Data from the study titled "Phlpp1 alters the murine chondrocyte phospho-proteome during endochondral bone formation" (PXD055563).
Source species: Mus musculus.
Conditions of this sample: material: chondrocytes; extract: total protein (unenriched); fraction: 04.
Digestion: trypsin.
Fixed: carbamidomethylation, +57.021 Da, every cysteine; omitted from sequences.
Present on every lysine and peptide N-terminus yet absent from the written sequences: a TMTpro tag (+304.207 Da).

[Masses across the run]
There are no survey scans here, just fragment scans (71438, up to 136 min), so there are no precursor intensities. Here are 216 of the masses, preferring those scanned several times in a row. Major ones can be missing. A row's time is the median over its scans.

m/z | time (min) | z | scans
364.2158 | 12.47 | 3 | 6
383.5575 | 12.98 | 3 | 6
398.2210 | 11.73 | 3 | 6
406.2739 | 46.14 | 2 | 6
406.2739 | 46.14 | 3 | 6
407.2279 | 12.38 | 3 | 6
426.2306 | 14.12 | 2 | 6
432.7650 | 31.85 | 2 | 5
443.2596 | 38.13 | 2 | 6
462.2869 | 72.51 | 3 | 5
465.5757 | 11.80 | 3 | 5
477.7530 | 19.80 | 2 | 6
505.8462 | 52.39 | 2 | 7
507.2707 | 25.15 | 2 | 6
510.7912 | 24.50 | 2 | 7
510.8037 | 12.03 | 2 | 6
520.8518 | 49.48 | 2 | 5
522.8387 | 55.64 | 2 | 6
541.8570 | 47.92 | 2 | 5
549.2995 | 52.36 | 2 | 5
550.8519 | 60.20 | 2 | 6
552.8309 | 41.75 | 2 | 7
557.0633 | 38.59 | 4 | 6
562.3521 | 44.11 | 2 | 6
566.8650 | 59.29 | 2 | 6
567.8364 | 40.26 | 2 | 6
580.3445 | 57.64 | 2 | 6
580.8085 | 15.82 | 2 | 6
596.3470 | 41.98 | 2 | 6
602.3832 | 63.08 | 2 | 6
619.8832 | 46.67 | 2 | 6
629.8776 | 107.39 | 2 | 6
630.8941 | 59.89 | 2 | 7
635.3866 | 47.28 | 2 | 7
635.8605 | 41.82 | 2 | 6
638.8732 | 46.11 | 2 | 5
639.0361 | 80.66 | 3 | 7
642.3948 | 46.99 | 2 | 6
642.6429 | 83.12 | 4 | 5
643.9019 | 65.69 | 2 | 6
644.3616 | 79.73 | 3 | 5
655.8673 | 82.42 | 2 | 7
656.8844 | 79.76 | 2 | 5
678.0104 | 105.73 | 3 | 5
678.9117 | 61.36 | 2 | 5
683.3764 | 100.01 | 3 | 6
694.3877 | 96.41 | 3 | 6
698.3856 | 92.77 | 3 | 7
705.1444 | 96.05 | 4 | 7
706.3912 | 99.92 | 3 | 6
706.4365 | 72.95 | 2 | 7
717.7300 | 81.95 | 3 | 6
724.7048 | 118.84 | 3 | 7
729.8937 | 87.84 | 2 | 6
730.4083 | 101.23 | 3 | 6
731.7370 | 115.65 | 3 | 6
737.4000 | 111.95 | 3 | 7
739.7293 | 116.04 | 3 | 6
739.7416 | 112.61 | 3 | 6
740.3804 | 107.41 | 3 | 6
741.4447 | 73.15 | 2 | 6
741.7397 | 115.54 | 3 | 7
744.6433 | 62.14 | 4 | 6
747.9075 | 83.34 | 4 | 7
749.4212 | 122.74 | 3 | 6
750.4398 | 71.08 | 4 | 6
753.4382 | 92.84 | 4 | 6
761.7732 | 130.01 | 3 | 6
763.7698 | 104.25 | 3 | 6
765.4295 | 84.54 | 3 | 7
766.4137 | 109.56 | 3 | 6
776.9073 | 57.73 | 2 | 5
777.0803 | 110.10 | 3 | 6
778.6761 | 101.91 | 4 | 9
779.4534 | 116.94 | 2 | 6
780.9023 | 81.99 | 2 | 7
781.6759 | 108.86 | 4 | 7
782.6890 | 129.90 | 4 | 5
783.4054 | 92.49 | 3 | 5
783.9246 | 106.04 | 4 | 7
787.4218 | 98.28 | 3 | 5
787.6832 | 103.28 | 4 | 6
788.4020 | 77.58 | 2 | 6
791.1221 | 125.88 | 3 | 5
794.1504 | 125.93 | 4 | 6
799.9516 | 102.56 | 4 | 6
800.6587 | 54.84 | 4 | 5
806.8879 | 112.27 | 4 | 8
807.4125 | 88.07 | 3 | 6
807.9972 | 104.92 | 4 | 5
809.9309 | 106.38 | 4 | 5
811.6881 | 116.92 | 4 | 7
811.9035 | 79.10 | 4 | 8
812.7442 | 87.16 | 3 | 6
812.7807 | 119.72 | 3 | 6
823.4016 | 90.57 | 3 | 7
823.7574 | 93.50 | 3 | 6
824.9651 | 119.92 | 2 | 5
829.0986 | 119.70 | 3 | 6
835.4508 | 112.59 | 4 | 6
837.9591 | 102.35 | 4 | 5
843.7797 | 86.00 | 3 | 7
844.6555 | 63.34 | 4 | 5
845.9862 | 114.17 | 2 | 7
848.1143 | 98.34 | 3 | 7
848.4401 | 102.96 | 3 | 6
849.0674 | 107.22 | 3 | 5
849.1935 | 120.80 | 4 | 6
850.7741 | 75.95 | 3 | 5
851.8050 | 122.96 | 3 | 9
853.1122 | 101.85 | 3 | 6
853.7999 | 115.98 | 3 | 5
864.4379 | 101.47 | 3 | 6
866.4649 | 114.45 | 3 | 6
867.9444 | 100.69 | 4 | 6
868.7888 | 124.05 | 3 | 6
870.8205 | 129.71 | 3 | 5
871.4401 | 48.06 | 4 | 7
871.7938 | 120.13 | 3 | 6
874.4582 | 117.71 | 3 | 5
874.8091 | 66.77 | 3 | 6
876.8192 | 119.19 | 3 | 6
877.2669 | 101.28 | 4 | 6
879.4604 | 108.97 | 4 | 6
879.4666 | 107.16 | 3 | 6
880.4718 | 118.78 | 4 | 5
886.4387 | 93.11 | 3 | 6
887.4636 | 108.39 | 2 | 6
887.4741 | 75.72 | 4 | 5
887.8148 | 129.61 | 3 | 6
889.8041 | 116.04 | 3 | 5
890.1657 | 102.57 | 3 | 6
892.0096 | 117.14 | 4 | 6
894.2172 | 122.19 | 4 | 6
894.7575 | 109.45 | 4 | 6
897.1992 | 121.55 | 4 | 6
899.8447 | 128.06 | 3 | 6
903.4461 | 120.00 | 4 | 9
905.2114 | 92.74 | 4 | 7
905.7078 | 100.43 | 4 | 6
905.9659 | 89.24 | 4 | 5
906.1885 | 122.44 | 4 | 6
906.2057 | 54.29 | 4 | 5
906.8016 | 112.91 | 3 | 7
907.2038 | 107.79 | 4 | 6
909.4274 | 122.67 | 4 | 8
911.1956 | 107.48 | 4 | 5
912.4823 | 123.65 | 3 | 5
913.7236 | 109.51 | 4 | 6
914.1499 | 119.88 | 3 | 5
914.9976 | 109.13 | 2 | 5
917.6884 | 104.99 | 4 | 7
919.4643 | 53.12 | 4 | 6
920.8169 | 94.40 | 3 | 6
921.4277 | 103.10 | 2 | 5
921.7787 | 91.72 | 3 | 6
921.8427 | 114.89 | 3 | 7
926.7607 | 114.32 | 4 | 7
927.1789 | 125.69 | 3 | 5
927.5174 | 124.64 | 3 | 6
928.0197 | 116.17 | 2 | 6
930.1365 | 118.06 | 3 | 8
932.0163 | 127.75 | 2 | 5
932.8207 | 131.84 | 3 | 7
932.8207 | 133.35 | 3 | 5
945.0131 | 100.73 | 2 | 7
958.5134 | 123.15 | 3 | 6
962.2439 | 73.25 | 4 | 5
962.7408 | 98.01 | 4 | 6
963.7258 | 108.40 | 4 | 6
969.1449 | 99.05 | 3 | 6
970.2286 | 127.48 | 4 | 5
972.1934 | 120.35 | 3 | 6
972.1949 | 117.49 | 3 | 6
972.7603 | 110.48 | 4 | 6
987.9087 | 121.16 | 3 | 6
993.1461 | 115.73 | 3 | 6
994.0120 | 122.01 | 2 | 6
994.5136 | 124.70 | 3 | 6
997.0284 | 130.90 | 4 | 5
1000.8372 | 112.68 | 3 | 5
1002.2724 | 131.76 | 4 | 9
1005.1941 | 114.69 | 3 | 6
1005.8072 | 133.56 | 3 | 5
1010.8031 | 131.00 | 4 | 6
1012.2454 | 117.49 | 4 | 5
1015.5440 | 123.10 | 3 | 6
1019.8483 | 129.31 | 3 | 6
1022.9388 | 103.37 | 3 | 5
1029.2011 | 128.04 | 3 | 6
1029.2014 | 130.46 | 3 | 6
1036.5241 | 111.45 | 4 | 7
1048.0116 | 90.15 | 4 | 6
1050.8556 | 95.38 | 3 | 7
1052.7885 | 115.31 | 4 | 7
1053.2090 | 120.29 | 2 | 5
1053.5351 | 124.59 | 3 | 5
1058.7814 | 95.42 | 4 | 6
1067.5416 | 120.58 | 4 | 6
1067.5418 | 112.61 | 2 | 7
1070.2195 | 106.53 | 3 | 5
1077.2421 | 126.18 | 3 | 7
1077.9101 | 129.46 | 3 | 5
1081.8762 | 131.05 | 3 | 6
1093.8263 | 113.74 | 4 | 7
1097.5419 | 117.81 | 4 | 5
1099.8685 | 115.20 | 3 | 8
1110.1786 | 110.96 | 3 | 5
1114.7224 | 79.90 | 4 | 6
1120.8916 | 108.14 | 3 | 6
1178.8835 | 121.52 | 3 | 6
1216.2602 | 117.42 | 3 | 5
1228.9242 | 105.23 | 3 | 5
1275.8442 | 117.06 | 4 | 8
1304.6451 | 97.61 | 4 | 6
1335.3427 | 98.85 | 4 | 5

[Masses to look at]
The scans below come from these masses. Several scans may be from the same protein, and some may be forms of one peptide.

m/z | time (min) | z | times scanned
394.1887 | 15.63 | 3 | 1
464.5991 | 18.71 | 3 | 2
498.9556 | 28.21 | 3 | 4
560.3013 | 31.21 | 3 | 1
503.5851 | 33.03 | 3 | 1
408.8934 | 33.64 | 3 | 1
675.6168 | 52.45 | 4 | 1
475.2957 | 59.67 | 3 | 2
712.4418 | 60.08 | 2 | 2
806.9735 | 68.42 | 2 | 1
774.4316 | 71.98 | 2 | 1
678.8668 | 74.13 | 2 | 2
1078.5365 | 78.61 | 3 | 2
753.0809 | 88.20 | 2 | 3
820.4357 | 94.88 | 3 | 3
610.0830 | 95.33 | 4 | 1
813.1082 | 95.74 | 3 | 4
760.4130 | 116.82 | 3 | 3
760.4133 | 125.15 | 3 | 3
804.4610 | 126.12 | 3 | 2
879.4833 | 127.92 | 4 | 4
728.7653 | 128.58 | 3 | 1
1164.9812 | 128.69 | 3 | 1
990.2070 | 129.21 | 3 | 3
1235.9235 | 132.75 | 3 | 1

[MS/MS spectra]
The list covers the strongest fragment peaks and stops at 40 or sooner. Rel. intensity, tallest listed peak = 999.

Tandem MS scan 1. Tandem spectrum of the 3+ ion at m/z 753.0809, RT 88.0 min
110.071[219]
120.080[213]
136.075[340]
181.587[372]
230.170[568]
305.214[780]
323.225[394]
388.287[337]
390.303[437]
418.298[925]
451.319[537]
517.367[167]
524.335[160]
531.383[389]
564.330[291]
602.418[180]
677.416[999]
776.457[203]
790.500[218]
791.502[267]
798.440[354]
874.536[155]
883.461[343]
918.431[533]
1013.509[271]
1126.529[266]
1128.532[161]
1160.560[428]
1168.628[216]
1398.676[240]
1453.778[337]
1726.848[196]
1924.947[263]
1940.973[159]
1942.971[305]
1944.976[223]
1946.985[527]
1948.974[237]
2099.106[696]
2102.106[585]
Potential peptides:
#1 LIASVADDEAAVPNNK, carrying a sodium ion in place of a proton (+21.982 Da) at an undetermined site | 40%
#2 something unlisted | 60%
Source protein: L-lactate dehydrogenase B chain (Ldhb, P16125), if the peptide is right
Peak assignments:
305.214,tag ion
390.303,a(1)
418.298,b(1)
451.319,y(1)
531.383,b(2)
602.418,b(3)
776.457,y(4)
1398.676,y(10)
1726.848,y(14)

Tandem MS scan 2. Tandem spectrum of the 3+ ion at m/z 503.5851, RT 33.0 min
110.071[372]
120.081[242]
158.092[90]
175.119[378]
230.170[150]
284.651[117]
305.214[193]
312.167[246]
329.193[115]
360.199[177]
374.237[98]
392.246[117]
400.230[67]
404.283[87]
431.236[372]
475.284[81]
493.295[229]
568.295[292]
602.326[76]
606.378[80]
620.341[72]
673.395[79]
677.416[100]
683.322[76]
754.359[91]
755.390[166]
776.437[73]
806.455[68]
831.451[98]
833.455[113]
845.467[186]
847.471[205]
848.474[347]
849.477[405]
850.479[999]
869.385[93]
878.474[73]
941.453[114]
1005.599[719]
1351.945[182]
Potential peptides:
#1 STFDADHAGQR | 99%
Source protein: YLP motif-containing protein 1 (Ylpm1, D3YWX2)
Peak assignments:
110.071,imm(H)
120.081,imm(F)
158.092,y(1)-NH3
175.119,y(1)
284.651,y(5)++
305.214,tag ion
360.199,y(3)
392.246,b(1)
431.236,y(4)
475.284,b(2)-H2O
493.295,b(2)
568.295,y(5)
683.322,y(6)
754.359,y(7)
755.390,b(4)
869.385,y(8)
941.453,b(6)

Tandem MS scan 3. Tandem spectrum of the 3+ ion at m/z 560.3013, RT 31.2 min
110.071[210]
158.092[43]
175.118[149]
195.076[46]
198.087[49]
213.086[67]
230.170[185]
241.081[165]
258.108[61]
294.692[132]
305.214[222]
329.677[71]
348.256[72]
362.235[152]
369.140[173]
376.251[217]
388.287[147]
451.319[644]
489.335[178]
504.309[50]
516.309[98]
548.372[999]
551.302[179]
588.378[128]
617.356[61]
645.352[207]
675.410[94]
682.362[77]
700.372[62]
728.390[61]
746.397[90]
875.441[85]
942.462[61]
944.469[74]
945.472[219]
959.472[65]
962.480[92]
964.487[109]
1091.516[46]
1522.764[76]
Potential peptides:
#1 GPGETEESHK | 99%
Source protein: Hyaluronan synthase 2 (Has2, P70312)
Peak assignments:
110.071,imm(H)
294.692,y(2)++
305.214,tag ion
362.235,b(1)
451.319,y(1)
516.309,b(3)
588.378,y(2)
617.356,a(4)
645.352,b(4)
675.410,y(3)
728.390,b(5)-H2O
746.397,b(5)
875.441,b(6)
1091.516,b(8)

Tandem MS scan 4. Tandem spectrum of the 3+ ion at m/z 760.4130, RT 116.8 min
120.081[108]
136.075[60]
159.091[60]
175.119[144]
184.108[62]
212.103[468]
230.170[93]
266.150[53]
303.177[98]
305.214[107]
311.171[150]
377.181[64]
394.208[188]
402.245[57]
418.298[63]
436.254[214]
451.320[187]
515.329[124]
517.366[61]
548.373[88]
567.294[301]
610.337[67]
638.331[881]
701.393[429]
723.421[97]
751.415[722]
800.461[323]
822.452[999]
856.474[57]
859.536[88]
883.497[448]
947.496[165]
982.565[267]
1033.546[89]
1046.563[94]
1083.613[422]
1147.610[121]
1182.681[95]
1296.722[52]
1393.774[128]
Potential peptides:
#1 MMAIAPNVTVM(+15.99)VGELVGAR | 99%
Source protein: Nucleolar protein 58 (Nop58, Q6DFW4)
Peak assignments:
175.119,y(1)
184.108,int PN-CO
212.103,int PN
303.177,y(3)
305.214,tag ion
311.171,int PNV
402.245,y(4)
436.254,b(1)
515.329,y(5)
567.294,b(2)
610.337,a(3)
638.331,b(3)
701.393,y(7)
723.421,a(4)
751.415,b(4)
800.461,y(8)
822.452,b(5)
883.497,y(9)-CH4SO
947.496,y(9)
982.565,y(10)-CH4SO
1033.546,b(7)
1046.563,y(10)
1083.613,y(11)-CH4SO
1147.610,y(11)
1182.681,y(12)-CH4SO
1296.722,y(13)-CH4SO
1393.774,y(14)-CH4SO

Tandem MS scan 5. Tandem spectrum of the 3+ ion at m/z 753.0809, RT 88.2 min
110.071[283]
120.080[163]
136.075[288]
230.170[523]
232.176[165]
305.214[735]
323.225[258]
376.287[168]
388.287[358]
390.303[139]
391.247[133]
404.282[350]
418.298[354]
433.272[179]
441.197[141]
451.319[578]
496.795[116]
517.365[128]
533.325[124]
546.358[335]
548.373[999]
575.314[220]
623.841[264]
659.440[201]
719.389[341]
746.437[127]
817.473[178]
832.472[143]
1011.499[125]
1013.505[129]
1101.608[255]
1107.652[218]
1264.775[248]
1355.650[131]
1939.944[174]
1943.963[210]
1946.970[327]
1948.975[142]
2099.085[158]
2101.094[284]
Potential peptides:
#1 LIASVADDEAAVPNNK with a sodium ion in place of a proton (+21.982 Da) (unlocalised) | 25%
#2 LGADEDSFVILDEPK with an M+1 precursor | 10%
#3 something unlisted | 65%
More than one sequence is compatible with the scan.
Source protein: L-lactate dehydrogenase B chain (Ldhb, P16125), if the peptide is right
Peak assignments (top candidate):
305.214,tag ion
390.303,a(1)
418.298,b(1)
451.319,y(1)

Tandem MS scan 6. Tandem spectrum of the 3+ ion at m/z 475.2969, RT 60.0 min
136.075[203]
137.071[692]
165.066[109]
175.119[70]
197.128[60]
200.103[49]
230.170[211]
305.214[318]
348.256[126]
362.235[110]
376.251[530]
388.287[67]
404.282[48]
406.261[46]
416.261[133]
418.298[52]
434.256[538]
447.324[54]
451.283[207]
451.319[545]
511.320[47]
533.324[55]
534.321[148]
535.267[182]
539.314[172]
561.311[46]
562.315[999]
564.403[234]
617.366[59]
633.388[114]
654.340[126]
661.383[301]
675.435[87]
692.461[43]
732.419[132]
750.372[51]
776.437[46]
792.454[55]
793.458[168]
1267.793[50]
Potential peptides:
#1 EQVAQLK | 99%
Source protein: Dynactin subunit 1 (Dctn1, O08788) (or a close relative)
Peak assignments:
200.103,int AQ
305.214,tag ion
406.261,a(1)
434.256,b(1)
451.319,y(1)
534.321,a(2)
562.315,b(2)
564.403,y(2)
633.388,a(3)
661.383,b(3)
675.435,y(3)-NH3
692.461,y(3)
732.419,b(4)

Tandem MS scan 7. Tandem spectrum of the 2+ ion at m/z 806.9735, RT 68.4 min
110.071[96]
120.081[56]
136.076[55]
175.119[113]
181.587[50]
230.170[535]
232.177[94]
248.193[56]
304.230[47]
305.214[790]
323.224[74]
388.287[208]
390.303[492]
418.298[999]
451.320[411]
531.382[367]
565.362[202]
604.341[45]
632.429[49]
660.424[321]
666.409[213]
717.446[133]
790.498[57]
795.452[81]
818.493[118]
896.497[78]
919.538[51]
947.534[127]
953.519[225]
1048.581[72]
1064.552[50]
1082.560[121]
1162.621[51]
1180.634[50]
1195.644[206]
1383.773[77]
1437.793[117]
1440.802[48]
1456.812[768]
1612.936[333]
Potential peptides:
#1 ILEGTETNK | 99%
Source protein: Small ribosomal subunit protein mS22 (Mrps22, Q9CXW2)
Peak assignments:
305.214,tag ion
390.303,a(1)
418.298,b(1)
451.320,y(1)
531.382,b(2)
565.362,y(2)
632.429,a(3)
660.424,b(3)
666.409,y(3)
717.446,b(4)
790.498,a(5)
795.452,y(4)
818.493,b(5)
896.497,y(5)
919.538,a(6)
947.534,b(6)
953.519,y(6)
1048.581,b(7)
1064.552,y(7)-H2O
1082.560,y(7)
1162.621,b(8)
1195.644,y(8)
1612.936,p

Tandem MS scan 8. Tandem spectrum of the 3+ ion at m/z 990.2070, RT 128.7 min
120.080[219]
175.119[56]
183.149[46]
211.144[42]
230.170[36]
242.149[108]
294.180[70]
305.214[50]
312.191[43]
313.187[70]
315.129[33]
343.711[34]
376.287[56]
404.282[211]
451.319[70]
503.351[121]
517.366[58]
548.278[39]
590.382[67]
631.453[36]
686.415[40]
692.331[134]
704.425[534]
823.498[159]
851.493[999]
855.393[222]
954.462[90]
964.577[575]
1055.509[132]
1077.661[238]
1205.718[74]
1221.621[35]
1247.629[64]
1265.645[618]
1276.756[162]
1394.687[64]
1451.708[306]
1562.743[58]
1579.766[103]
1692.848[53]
Potential peptides:
#1 VVSNFILQALQGEPLTVYGSGSQTR | 99%
Source protein: UDP-glucuronic acid decarboxylase 1 (Uxs1, Q91XL3)
Peak assignments:
120.080,imm(F)
175.119,y(1)
183.149,int PL-CO
211.144,int PL
242.149,int LQ
294.180,int PLT-H2O
305.214,tag ion
312.191,int PLT
313.187,int LQA
315.129,int QGE
376.287,a(1)
404.282,b(1)
503.351,b(2)
548.278,y(5)
590.382,b(3)
686.415,b(4)-H2O
692.331,y(7)
704.425,b(4)
823.498,a(5)
851.493,b(5)
855.393,y(8)
954.462,y(9)
964.577,b(6)
1055.509,y(10)
1077.661,b(7)
1205.718,b(8)
1247.629,y(12)-H2O
1265.645,y(12)
1276.756,b(9)
1394.687,y(13)
1451.708,y(14)
1562.743,y(15)-NH3
1579.766,y(15)
1692.848,y(16)

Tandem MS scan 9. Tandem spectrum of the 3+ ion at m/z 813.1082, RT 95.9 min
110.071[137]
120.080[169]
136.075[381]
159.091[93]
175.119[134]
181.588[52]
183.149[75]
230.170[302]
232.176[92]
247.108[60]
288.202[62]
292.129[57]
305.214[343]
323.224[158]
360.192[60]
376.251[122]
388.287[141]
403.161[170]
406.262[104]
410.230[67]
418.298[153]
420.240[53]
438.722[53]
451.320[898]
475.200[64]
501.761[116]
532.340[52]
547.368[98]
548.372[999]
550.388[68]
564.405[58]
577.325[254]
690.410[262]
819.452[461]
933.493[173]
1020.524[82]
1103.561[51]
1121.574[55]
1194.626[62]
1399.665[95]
Potential peptides:
#1 ASNLENSTYDLYTIPK | 99%
Source protein: Coatomer subunit alpha (Copa, Q8CIE6)
Peak assignments:
136.075,imm(Y)
305.214,tag ion
376.251,b(1)
451.320,y(1)
548.372,y(2)
577.325,b(3)
690.410,b(4)
819.452,b(5)
933.493,b(6)
1020.524,b(7)
1103.561,b(8)-H2O
1121.574,b(8)
1399.665,b(10)

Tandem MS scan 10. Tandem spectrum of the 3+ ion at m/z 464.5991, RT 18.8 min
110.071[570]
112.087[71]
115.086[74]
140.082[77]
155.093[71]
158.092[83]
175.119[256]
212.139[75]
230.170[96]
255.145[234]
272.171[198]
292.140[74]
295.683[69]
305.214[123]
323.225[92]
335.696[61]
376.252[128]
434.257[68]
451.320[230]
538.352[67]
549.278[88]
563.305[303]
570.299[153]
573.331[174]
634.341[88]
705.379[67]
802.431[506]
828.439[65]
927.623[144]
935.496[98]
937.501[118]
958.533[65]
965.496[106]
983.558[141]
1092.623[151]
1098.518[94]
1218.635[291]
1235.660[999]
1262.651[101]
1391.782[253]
Potential peptides:
#1 ERPAAPGHPR | 99%
Source protein: Ubiquitin domain-containing protein 1 (Ubtd1, Q91WB7)
Peak assignments:
110.071,imm(H)
112.087,imm(R-NH3)
158.092,y(1)-NH3
175.119,y(1)
255.145,y(2)-NH3
272.171,y(2)
292.140,int PGH
295.683,b(2)++
305.214,tag ion
335.696,b(3)-NH3++
434.257,b(1)
563.305,y(5)
573.331,b(2)-NH3
634.341,y(6)
705.379,y(7)
802.431,y(8)
958.533,y(9)
983.558,b(7)
1391.782,p

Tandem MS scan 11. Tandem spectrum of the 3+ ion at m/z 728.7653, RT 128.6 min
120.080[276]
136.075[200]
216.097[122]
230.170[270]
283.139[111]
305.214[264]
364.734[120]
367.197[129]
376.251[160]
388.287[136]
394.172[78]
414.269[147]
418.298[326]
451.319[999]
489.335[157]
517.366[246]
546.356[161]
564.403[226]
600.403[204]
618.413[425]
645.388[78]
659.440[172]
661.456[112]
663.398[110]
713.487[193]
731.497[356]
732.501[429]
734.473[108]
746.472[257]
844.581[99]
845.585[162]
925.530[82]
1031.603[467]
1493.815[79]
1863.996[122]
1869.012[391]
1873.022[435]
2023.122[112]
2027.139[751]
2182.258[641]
Potential peptides:
#1 AIGLSVADLIESM(+15.99)LK | 99%
Source protein: L-lactate dehydrogenase B chain (Ldhb, P16125)
Peak assignments:
305.214,tag ion
376.251,b(1)
451.319,y(1)
489.335,b(2)
546.356,b(3)
564.403,y(2)
659.440,b(4)
734.473,y(4)-CH4SO
746.472,b(5)
1031.603,b(8)

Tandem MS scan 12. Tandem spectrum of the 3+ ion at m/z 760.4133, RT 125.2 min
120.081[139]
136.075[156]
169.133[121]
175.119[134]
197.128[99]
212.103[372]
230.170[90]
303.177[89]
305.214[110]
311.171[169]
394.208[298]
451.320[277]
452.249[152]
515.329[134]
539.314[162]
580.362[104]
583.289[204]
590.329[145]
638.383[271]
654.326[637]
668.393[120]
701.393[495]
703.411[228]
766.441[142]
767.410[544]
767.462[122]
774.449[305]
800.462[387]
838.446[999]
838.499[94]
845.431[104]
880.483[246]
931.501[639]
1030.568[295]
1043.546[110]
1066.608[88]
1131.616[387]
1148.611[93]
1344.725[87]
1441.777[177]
The same precursor as scan 4, but 8 min later. A modification may sit on another residue here, which would move the fragments between the two sites. Recurring here: scan 4's y(1), y(3), y(5), y(7) and y(8).
Potential peptides:
#1 M(+15.99)MAIAPNVTVMVGELVGAR | 95%
Source protein: Nucleolar protein 58 (Nop58, Q6DFW4)
Peak assignments:
175.119,y(1)
212.103,int PN
303.177,y(3)
305.214,tag ion
311.171,int PNV
452.249,b(1)
515.329,y(5)
583.289,b(2)
590.329,b(3)-CH4SO
654.326,b(3)
701.393,y(7)
703.411,b(4)-CH4SO
767.410,b(4)
774.449,b(5)-CH4SO
800.462,y(8)
838.446,b(5)
931.501,y(9)
1030.568,y(10)
1131.616,y(11)
1148.611,b(8)
1344.725,y(13)
1441.777,y(14)

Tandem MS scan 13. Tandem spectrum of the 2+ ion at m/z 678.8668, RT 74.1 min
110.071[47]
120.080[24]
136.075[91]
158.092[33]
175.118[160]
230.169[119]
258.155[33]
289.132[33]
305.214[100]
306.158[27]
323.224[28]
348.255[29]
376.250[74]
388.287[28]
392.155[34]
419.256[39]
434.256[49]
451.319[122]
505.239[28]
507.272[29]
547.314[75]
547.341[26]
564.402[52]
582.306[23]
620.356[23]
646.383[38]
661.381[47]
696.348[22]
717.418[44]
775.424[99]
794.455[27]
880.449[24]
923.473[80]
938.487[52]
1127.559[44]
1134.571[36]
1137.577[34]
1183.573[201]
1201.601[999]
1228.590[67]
Potential peptides:
#1 ELNNYIMR | 99%
Source protein: Nucleolar protein 58 (Nop58, Q6DFW4)
Peak assignments:
136.075,imm(Y)
158.092,y(1)-NH3
175.118,y(1)
289.132,y(2)-NH3
305.214,tag ion
306.158,y(2)
392.155,int NNY
434.256,b(1)
505.239,int LNNY
547.341,b(2)
582.306,y(4)
661.381,b(3)
696.348,y(5)
775.424,b(4)
923.473,y(7)
938.487,b(5)

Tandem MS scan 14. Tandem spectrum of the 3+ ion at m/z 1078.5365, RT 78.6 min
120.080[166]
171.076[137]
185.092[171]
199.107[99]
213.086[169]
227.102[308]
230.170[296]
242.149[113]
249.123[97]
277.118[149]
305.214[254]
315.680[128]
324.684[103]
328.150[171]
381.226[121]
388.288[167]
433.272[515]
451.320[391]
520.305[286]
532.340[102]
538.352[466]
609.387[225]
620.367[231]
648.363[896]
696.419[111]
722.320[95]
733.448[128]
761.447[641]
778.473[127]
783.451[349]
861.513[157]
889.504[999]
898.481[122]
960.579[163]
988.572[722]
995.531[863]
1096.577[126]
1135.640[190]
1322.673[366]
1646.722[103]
Potential peptides:
#1 QSQIQVFEDGADTTSPETPDSSASK | 99%
Source protein: Dynactin subunit 1 (Dctn1, O08788)
Peak assignments:
120.080,imm(F)
185.092,int SP
199.107,int TP
213.086,int PD
227.102,int PE
242.149,int QI
249.123,int FE-CO
277.118,int FE
305.214,tag ion
328.150,int PET
433.272,b(1)
451.320,y(1)
520.305,b(2)
538.352,y(2)
609.387,y(3)
620.367,a(3)
648.363,b(3)
696.419,y(4)
733.448,a(4)
761.447,b(4)
783.451,y(5)
861.513,a(5)
889.504,b(5)
898.481,y(6)
960.579,a(6)
988.572,b(6)
995.531,y(7)
1096.577,y(8)
1135.640,b(7)
1322.673,y(10)

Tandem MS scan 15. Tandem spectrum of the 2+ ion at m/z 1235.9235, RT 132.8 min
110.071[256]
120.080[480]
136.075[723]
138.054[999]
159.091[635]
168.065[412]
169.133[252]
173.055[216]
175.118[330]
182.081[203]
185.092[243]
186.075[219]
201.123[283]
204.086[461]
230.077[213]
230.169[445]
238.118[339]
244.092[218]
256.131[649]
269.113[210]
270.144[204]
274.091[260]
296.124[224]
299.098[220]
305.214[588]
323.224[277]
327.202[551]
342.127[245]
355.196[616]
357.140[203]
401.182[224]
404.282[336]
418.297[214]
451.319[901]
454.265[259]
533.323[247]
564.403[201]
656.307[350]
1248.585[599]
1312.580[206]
Potential peptides: none found

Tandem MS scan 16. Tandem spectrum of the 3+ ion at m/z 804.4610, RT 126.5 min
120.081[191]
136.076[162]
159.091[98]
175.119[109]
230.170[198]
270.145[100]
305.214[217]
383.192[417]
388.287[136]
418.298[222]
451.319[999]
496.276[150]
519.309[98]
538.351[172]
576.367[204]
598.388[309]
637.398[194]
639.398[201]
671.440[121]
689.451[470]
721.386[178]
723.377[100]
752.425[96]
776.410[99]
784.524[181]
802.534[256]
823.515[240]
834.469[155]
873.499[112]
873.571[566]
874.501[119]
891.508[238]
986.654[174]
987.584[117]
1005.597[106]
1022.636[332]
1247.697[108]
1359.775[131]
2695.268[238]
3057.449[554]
Potential peptides:
#1 ILGTLALIDQSETDWK | 99%
Source protein: Inorganic pyrophosphatase 2, mitochondrial (Ppa2, Q91VM9)
Peak assignments:
159.091,imm(W)
305.214,tag ion
418.298,b(1)
451.319,y(1)
637.398,y(2)
671.440,b(4)-H2O
689.451,b(4)
752.425,y(3)
784.524,b(5)-H2O
802.534,b(5)
873.571,b(6)
986.654,b(7)

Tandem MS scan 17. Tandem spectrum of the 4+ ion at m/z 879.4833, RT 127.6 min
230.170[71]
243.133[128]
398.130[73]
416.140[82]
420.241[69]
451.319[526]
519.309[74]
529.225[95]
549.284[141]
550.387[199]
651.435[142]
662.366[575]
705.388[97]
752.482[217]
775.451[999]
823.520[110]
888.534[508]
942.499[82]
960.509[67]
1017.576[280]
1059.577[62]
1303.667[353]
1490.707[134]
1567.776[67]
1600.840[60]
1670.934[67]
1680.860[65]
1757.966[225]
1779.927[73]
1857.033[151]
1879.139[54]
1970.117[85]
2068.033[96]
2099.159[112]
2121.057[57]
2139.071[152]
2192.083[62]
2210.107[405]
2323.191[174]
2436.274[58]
Potential peptides:
#1 DELILEGNDIELVSNSAALIQQATTVK, carrying a sodium ion in place of a proton (+21.982 Da) at an undetermined site | 90%
Source protein: Large ribosomal subunit protein uL6 (Rpl9, P51410)
Peak assignments:
243.133,int EL
416.140,int EGND
420.241,b(1)
451.319,y(1)
549.284,b(2)
550.387,y(2)
651.435,y(3)
662.366,b(3)
752.482,y(4)
775.451,b(4)
823.520,y(5)
888.534,b(5)
1017.576,b(6)
1303.667,b(9)
1567.776,b(11)
1680.860,b(12)
1757.966,p++
1779.927,b(13)
2068.033,b(16)
2099.159,y(17)
2121.057,b(17)-H2O
2139.071,b(17)
2192.083,b(18)-H2O
2210.107,b(18)
2323.191,b(19)
2436.274,b(20)

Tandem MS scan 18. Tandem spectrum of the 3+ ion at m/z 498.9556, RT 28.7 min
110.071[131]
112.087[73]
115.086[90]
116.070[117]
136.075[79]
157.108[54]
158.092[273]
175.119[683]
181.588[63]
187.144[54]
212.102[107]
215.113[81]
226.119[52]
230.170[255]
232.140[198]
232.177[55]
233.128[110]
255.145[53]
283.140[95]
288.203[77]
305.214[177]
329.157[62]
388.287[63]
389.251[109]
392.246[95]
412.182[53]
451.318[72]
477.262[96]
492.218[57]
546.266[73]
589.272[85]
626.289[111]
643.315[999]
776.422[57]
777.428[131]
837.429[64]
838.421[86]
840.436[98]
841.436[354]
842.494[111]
Potential peptides:
#1 KDPNAEGR | 98%
Source protein: Activating signal cointegrator 1 complex subunit 1 (Ascc1, Q9D8Z1)
Peak assignments:
112.087,imm(R-NH3)
157.108,y(1)-H2O
158.092,y(1)-NH3
175.119,y(1)
212.102,int PN
215.113,y(2)-NH3
232.140,y(2)
283.140,int PNA
305.214,tag ion
412.182,int PNAE
546.266,y(5)
626.289,y(6)-NH3
643.315,y(6)

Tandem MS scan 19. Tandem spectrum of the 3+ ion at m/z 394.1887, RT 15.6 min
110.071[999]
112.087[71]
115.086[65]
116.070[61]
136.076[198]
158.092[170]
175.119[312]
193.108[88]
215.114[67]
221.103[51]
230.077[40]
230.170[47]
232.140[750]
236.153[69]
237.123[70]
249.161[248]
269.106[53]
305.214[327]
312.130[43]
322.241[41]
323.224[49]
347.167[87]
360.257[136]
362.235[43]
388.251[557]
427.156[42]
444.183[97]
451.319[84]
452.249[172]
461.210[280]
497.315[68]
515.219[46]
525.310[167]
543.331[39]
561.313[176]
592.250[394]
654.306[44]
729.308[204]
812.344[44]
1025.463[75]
Potential peptides:
#1 M(+15.99)HMNDGR | 99%
Source protein: UDP-glucuronic acid decarboxylase 1 (Uxs1, Q91XL3)
Peak assignments:
110.071,imm(H)
112.087,imm(R-NH3)
158.092,y(1)-NH3
175.119,y(1)
215.114,y(2)-NH3
230.077,int ND
232.140,y(2)
269.106,int HM
305.214,tag ion
347.167,y(3)
444.183,y(4)-NH3
452.249,b(1)
461.210,y(4)
525.310,b(2)-CH4SO
561.313,a(2)
592.250,y(5)
729.308,y(6)

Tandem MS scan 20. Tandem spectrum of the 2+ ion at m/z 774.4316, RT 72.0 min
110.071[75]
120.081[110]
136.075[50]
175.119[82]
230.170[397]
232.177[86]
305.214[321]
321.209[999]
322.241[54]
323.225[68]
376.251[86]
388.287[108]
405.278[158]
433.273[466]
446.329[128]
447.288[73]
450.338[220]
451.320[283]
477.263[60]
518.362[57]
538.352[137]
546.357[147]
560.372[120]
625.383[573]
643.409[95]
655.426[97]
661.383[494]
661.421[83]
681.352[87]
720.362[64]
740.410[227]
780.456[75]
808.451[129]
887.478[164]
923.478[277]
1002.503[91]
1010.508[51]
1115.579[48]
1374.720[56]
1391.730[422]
Potential peptides:
#1 QLDFN(+0.98)SSK | 99%
Source protein: Coatomer subunit alpha (Copa, Q8CIE6)
Peak assignments:
120.081,imm(F)
305.214,tag ion
405.278,a(1)
433.273,b(1)
451.320,y(1)
518.362,a(2)
538.352,y(2)
546.357,b(2)
625.383,y(3)
661.383,b(3)
740.410,y(4)
780.456,a(4)
808.451,b(4)
887.478,y(5)
923.478,b(5)
1002.503,y(6)
1010.508,b(6)
1115.579,y(7)

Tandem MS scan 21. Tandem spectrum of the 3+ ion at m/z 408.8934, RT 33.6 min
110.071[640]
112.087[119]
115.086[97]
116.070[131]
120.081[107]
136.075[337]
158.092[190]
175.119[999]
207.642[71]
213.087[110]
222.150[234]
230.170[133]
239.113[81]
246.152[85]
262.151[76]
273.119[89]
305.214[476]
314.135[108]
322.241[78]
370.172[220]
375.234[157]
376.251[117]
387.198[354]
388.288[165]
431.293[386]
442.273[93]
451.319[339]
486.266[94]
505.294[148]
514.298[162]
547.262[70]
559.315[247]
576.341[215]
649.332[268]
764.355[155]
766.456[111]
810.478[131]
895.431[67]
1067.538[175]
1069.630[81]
Potential peptides:
#1 RDYVPDR | 99%
Source protein: YLP motif-containing protein 1 (Ylpm1, D3YWX2)
Peak assignments:
112.087,imm(R-NH3)
136.075,imm(Y)
158.092,y(1)-NH3
175.119,y(1)
213.087,int PD
273.119,y(2)-NH3
305.214,tag ion
370.172,y(3)-NH3
387.198,y(3)
486.266,y(4)
559.315,b(2)-NH3
576.341,b(2)
649.332,y(5)
764.355,y(6)

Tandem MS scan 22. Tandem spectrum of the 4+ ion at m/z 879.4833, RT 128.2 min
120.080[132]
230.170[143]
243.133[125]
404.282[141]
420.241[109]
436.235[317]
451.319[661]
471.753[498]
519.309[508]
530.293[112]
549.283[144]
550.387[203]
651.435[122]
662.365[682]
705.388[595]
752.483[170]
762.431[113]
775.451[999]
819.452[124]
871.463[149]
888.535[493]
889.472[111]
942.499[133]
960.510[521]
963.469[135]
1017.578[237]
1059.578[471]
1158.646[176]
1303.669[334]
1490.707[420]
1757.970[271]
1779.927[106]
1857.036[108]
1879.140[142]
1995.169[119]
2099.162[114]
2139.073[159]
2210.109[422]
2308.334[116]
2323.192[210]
Same precursor as scan 17. The peaks in common include that scan's b(17), b(18), b(19), y(1), y(2), y(3), y(4) and y(17).
Potential peptides:
#1 DELILEGNDIELVSNSAALIQQATTVK and a sodium ion in place of a proton (+21.982 Da), position not fixed by the fragments | 90%
Source protein: Large ribosomal subunit protein uL6 (Rpl9, P51410)
Peak assignments:
243.133,int EL
420.241,b(1)
451.319,y(1)
549.283,b(2)
550.387,y(2)
651.435,y(3)
662.365,b(3)
752.483,y(4)
775.451,b(4)
888.535,b(5)
1017.578,b(6)
1303.669,b(9)
1779.927,b(13)
2099.162,y(17)
2139.073,b(17)
2210.109,b(18)
2323.192,b(19)

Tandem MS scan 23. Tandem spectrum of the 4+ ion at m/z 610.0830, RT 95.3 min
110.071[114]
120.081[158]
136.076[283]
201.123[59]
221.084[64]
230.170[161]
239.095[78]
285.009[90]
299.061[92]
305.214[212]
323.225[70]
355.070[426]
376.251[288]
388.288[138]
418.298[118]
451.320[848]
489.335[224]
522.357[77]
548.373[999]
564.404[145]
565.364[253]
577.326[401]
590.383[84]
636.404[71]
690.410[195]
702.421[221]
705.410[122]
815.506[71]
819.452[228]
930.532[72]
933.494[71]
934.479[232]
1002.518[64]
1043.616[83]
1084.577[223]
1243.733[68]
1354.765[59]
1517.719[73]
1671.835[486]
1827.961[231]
The same neutral mass as scan 9, in a different charge state. Shared peaks include that scan's b(1), b(3), b(4), b(5), b(6), y(1) and y(2).
Potential peptides:
#1 ASNLENSTYDLYTIPK | 90%
Source protein: Coatomer subunit alpha (Copa, Q8CIE6)
Peak assignments:
136.076,imm(Y)
305.214,tag ion
376.251,b(1)
451.320,y(1)
548.373,y(2)
577.326,b(3)
690.410,b(4)
819.452,b(5)
933.494,b(6)
1002.518,b(7)-H2O
Probable second peptide in the scan: AITDNDMQSILDLHNK (4+), giving b(2) 489.335, y(2) 565.364, b(3) 590.383, y(3) 702.421, b(4) 705.410, y(4) 815.506, y(5) 930.532, b(6) 934.479, y(6) 1043.616, y(8) 1243.733

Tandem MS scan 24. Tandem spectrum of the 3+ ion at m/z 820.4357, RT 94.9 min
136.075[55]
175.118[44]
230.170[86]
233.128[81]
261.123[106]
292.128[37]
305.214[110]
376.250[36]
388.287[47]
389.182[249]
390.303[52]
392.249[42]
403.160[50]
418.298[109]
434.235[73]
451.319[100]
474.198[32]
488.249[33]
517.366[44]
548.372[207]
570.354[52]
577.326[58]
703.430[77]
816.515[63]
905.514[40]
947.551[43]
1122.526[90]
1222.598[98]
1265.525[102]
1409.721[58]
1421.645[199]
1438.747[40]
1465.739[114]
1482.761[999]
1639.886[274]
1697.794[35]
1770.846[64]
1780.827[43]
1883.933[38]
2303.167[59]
Potential peptides:
#1 ASNLENSTYDLYTIPK + a sodium ion in place of a proton (+21.982 Da) (site open) | 40%
#2 something unlisted | 60%
Source protein: Coatomer subunit alpha (Copa, Q8CIE6), if the peptide is right
Peak assignments:
136.075,imm(Y)
305.214,tag ion
376.250,b(1)
451.319,y(1)
548.372,y(2)
577.326,b(3)
1421.645,b(10)
1697.794,b(12)
1780.827,b(13)-H2O

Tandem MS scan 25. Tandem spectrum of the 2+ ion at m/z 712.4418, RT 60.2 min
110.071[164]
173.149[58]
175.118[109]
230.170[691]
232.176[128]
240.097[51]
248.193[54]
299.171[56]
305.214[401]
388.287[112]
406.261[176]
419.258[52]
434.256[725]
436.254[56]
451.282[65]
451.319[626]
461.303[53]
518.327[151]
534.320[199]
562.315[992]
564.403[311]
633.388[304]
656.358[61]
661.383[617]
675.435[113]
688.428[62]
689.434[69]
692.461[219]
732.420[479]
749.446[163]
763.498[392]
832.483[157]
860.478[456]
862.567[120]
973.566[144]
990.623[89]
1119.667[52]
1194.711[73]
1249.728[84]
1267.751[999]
The same neutral mass as scan 6, at another charge and at about the same time. Shared peaks include that scan's b(1), b(2), b(3), b(4), y(1), y(2) and y(3).
Potential peptides:
#1 EQVAQLK | 99%
Source protein: Dynactin subunit 1 (Dctn1, O08788) (or a close relative)
Peak assignments:
299.171,int QVA
305.214,tag ion
406.261,a(1)
434.256,b(1)
451.319,y(1)
534.320,a(2)
562.315,b(2)
564.403,y(2)
633.388,a(3)
661.383,b(3)
675.435,y(3)-NH3
692.461,y(3)
732.420,b(4)
763.498,y(4)
832.483,a(5)
860.478,b(5)
862.567,y(5)
973.566,b(6)
990.623,y(6)

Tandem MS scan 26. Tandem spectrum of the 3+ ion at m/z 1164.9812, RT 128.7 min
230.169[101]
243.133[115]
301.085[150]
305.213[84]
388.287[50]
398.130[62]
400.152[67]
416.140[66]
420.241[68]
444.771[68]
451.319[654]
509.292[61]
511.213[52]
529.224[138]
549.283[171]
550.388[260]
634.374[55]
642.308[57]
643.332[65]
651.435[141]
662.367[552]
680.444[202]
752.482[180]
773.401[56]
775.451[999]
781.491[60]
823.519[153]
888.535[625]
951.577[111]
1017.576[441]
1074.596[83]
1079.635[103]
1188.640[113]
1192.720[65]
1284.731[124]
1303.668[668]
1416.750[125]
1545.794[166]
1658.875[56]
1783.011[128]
Compared with scan 17, this peptide measures about 21.98 Da lighter. The peaks in common include scan 17's b(5), b(6), b(9), y(1), y(2), y(3), y(4) and y(5). Shifted by that mass: that scan's b(11) to 1545.794, b(12) to 1658.875.
Potential peptides:
#1 DELILEGNDIELVSNSAALIQQATTVK | 99%
Source protein: Large ribosomal subunit protein uL6 (Rpl9, P51410)
Peak assignments:
243.133,int EL
305.213,tag ion
416.140,int EGND
420.241,b(1)
451.319,y(1)
549.283,b(2)
550.388,y(2)
634.374,a(3)
651.435,y(3)
662.367,b(3)
752.482,y(4)
775.451,b(4)
823.519,y(5)
888.535,b(5)
951.577,y(6)
1017.576,b(6)
1074.596,b(7)
1079.635,y(7)
1188.640,b(8)
1192.720,y(8)
1303.668,b(9)
1416.750,b(10)
1545.794,b(11)
1658.875,b(12)

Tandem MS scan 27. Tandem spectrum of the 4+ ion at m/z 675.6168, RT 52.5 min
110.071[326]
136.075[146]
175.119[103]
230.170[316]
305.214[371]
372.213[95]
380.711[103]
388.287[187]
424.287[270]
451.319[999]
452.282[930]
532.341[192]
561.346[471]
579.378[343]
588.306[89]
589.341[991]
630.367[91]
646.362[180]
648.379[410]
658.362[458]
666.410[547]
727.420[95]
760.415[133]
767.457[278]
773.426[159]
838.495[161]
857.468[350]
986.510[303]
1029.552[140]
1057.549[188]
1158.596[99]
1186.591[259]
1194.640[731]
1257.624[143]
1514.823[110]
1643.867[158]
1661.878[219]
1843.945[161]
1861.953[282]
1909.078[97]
Potential peptides:
#1 FHSPPDKDEAEATSQK | 99%
Source protein: DNA repair protein XRCC1 (Xrcc1, Q60596)
Peak assignments:
110.071,imm(H)
305.214,tag ion
424.287,a(1)
451.319,y(1)
452.282,b(1)
561.346,a(2)
579.378,y(2)
589.341,b(2)
648.379,a(3)
658.362,b(3)-H2O
666.410,y(3)
760.415,int PDKD
767.457,y(4)
773.426,b(4)
838.495,y(5)
857.468,int PPDKD
986.510,int PPDKDE
1514.823,b(8)-H2O
1643.867,b(9)-H2O
1661.878,b(9)
1843.945,b(11)-H2O
1861.953,b(11)

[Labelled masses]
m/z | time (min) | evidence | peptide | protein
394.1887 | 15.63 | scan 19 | M(+15.99)HMNDGR | Uxs1
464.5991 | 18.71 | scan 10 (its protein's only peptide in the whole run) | ERPAAPGHPR | Ubtd1 (rests on one peptide)
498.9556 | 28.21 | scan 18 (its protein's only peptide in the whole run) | KDPNAEGR | Ascc1 (rests on one peptide)
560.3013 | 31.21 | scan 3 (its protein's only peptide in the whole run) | GPGETEESHK | Has2 (rests on one peptide)
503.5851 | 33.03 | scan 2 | STFDADHAGQR | Ylpm1
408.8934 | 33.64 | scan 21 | RDYVPDR | Ylpm1
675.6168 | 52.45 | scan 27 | FHSPPDKDEAEATSQK | Xrcc1
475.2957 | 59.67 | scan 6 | EQVAQLK | Dctn1 (or a close relative)
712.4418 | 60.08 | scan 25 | EQVAQLK | Dctn1 (or a close relative)
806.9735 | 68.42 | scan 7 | ILEGTETNK | Mrps22
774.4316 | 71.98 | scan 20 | QLDFN(+0.98)SSK | Copa
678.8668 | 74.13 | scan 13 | ELNNYIMR | Nop58
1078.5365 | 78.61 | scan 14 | QSQIQVFEDGADTTSPETPDSSASK | Dctn1
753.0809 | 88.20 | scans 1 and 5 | LIASVADDEAAVPNNK plus a sodium ion in place of a proton (+21.982 Da), site not determined (only a guess) | Ldhb, if the peptide is right
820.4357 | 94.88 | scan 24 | ASNLENSTYDLYTIPK with a sodium ion in place of a proton (+21.982 Da) (unlocalised) (only a guess) | Copa, if the peptide is right
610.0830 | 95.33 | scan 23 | ASNLENSTYDLYTIPK | Copa
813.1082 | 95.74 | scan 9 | ASNLENSTYDLYTIPK | Copa
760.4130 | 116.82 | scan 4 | MMAIAPNVTVM(+15.99)VGELVGAR | Nop58
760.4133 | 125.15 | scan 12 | M(+15.99)MAIAPNVTVMVGELVGAR | Nop58
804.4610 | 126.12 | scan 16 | ILGTLALIDQSETDWK | Ppa2
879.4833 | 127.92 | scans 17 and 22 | DELILEGNDIELVSNSAALIQQATTVK with a sodium ion in place of a proton (+21.982 Da); the site is not settled | Rpl9
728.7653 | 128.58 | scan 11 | AIGLSVADLIESM(+15.99)LK | Ldhb
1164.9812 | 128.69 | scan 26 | DELILEGNDIELVSNSAALIQQATTVK | Rpl9
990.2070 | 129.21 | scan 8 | VVSNFILQALQGEPLTVYGSGSQTR | Uxs1
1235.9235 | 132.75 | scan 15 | unassigned | -

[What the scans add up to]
- Scans 2 and 21: 2 peptides of YLP motif-containing protein 1 (Ylpm1, D3YWX2). These scans cover residues 1382-1388 and 1668-1678 of its 2139 residues.
- Scans 4, 12 and 13: 2 peptides of Nucleolar protein 58 (Nop58, Q6DFW4). These scans cover residues 175-182 and 279-297 of its 536 residues.
- Scans 6, 14 and 25: 2 peptides of Dynactin subunit 1 (Dctn1, O08788). These scans cover residues 91-115 and 1190-1196 of its 1281 residues. 1 of the peptides could also come from a close relative.
- Scans 8 and 19: 2 peptides of UDP-glucuronic acid decarboxylase 1 (Uxs1, Q91XL3). These scans cover residues 266-297 of its 420 residues.
- Scans 9, 20 and 23: 2 peptides of Coatomer subunit alpha (Copa, Q8CIE6). These scans cover residues 343-350 and 383-398 of its 1224 residues. Scan 24 may belong here too.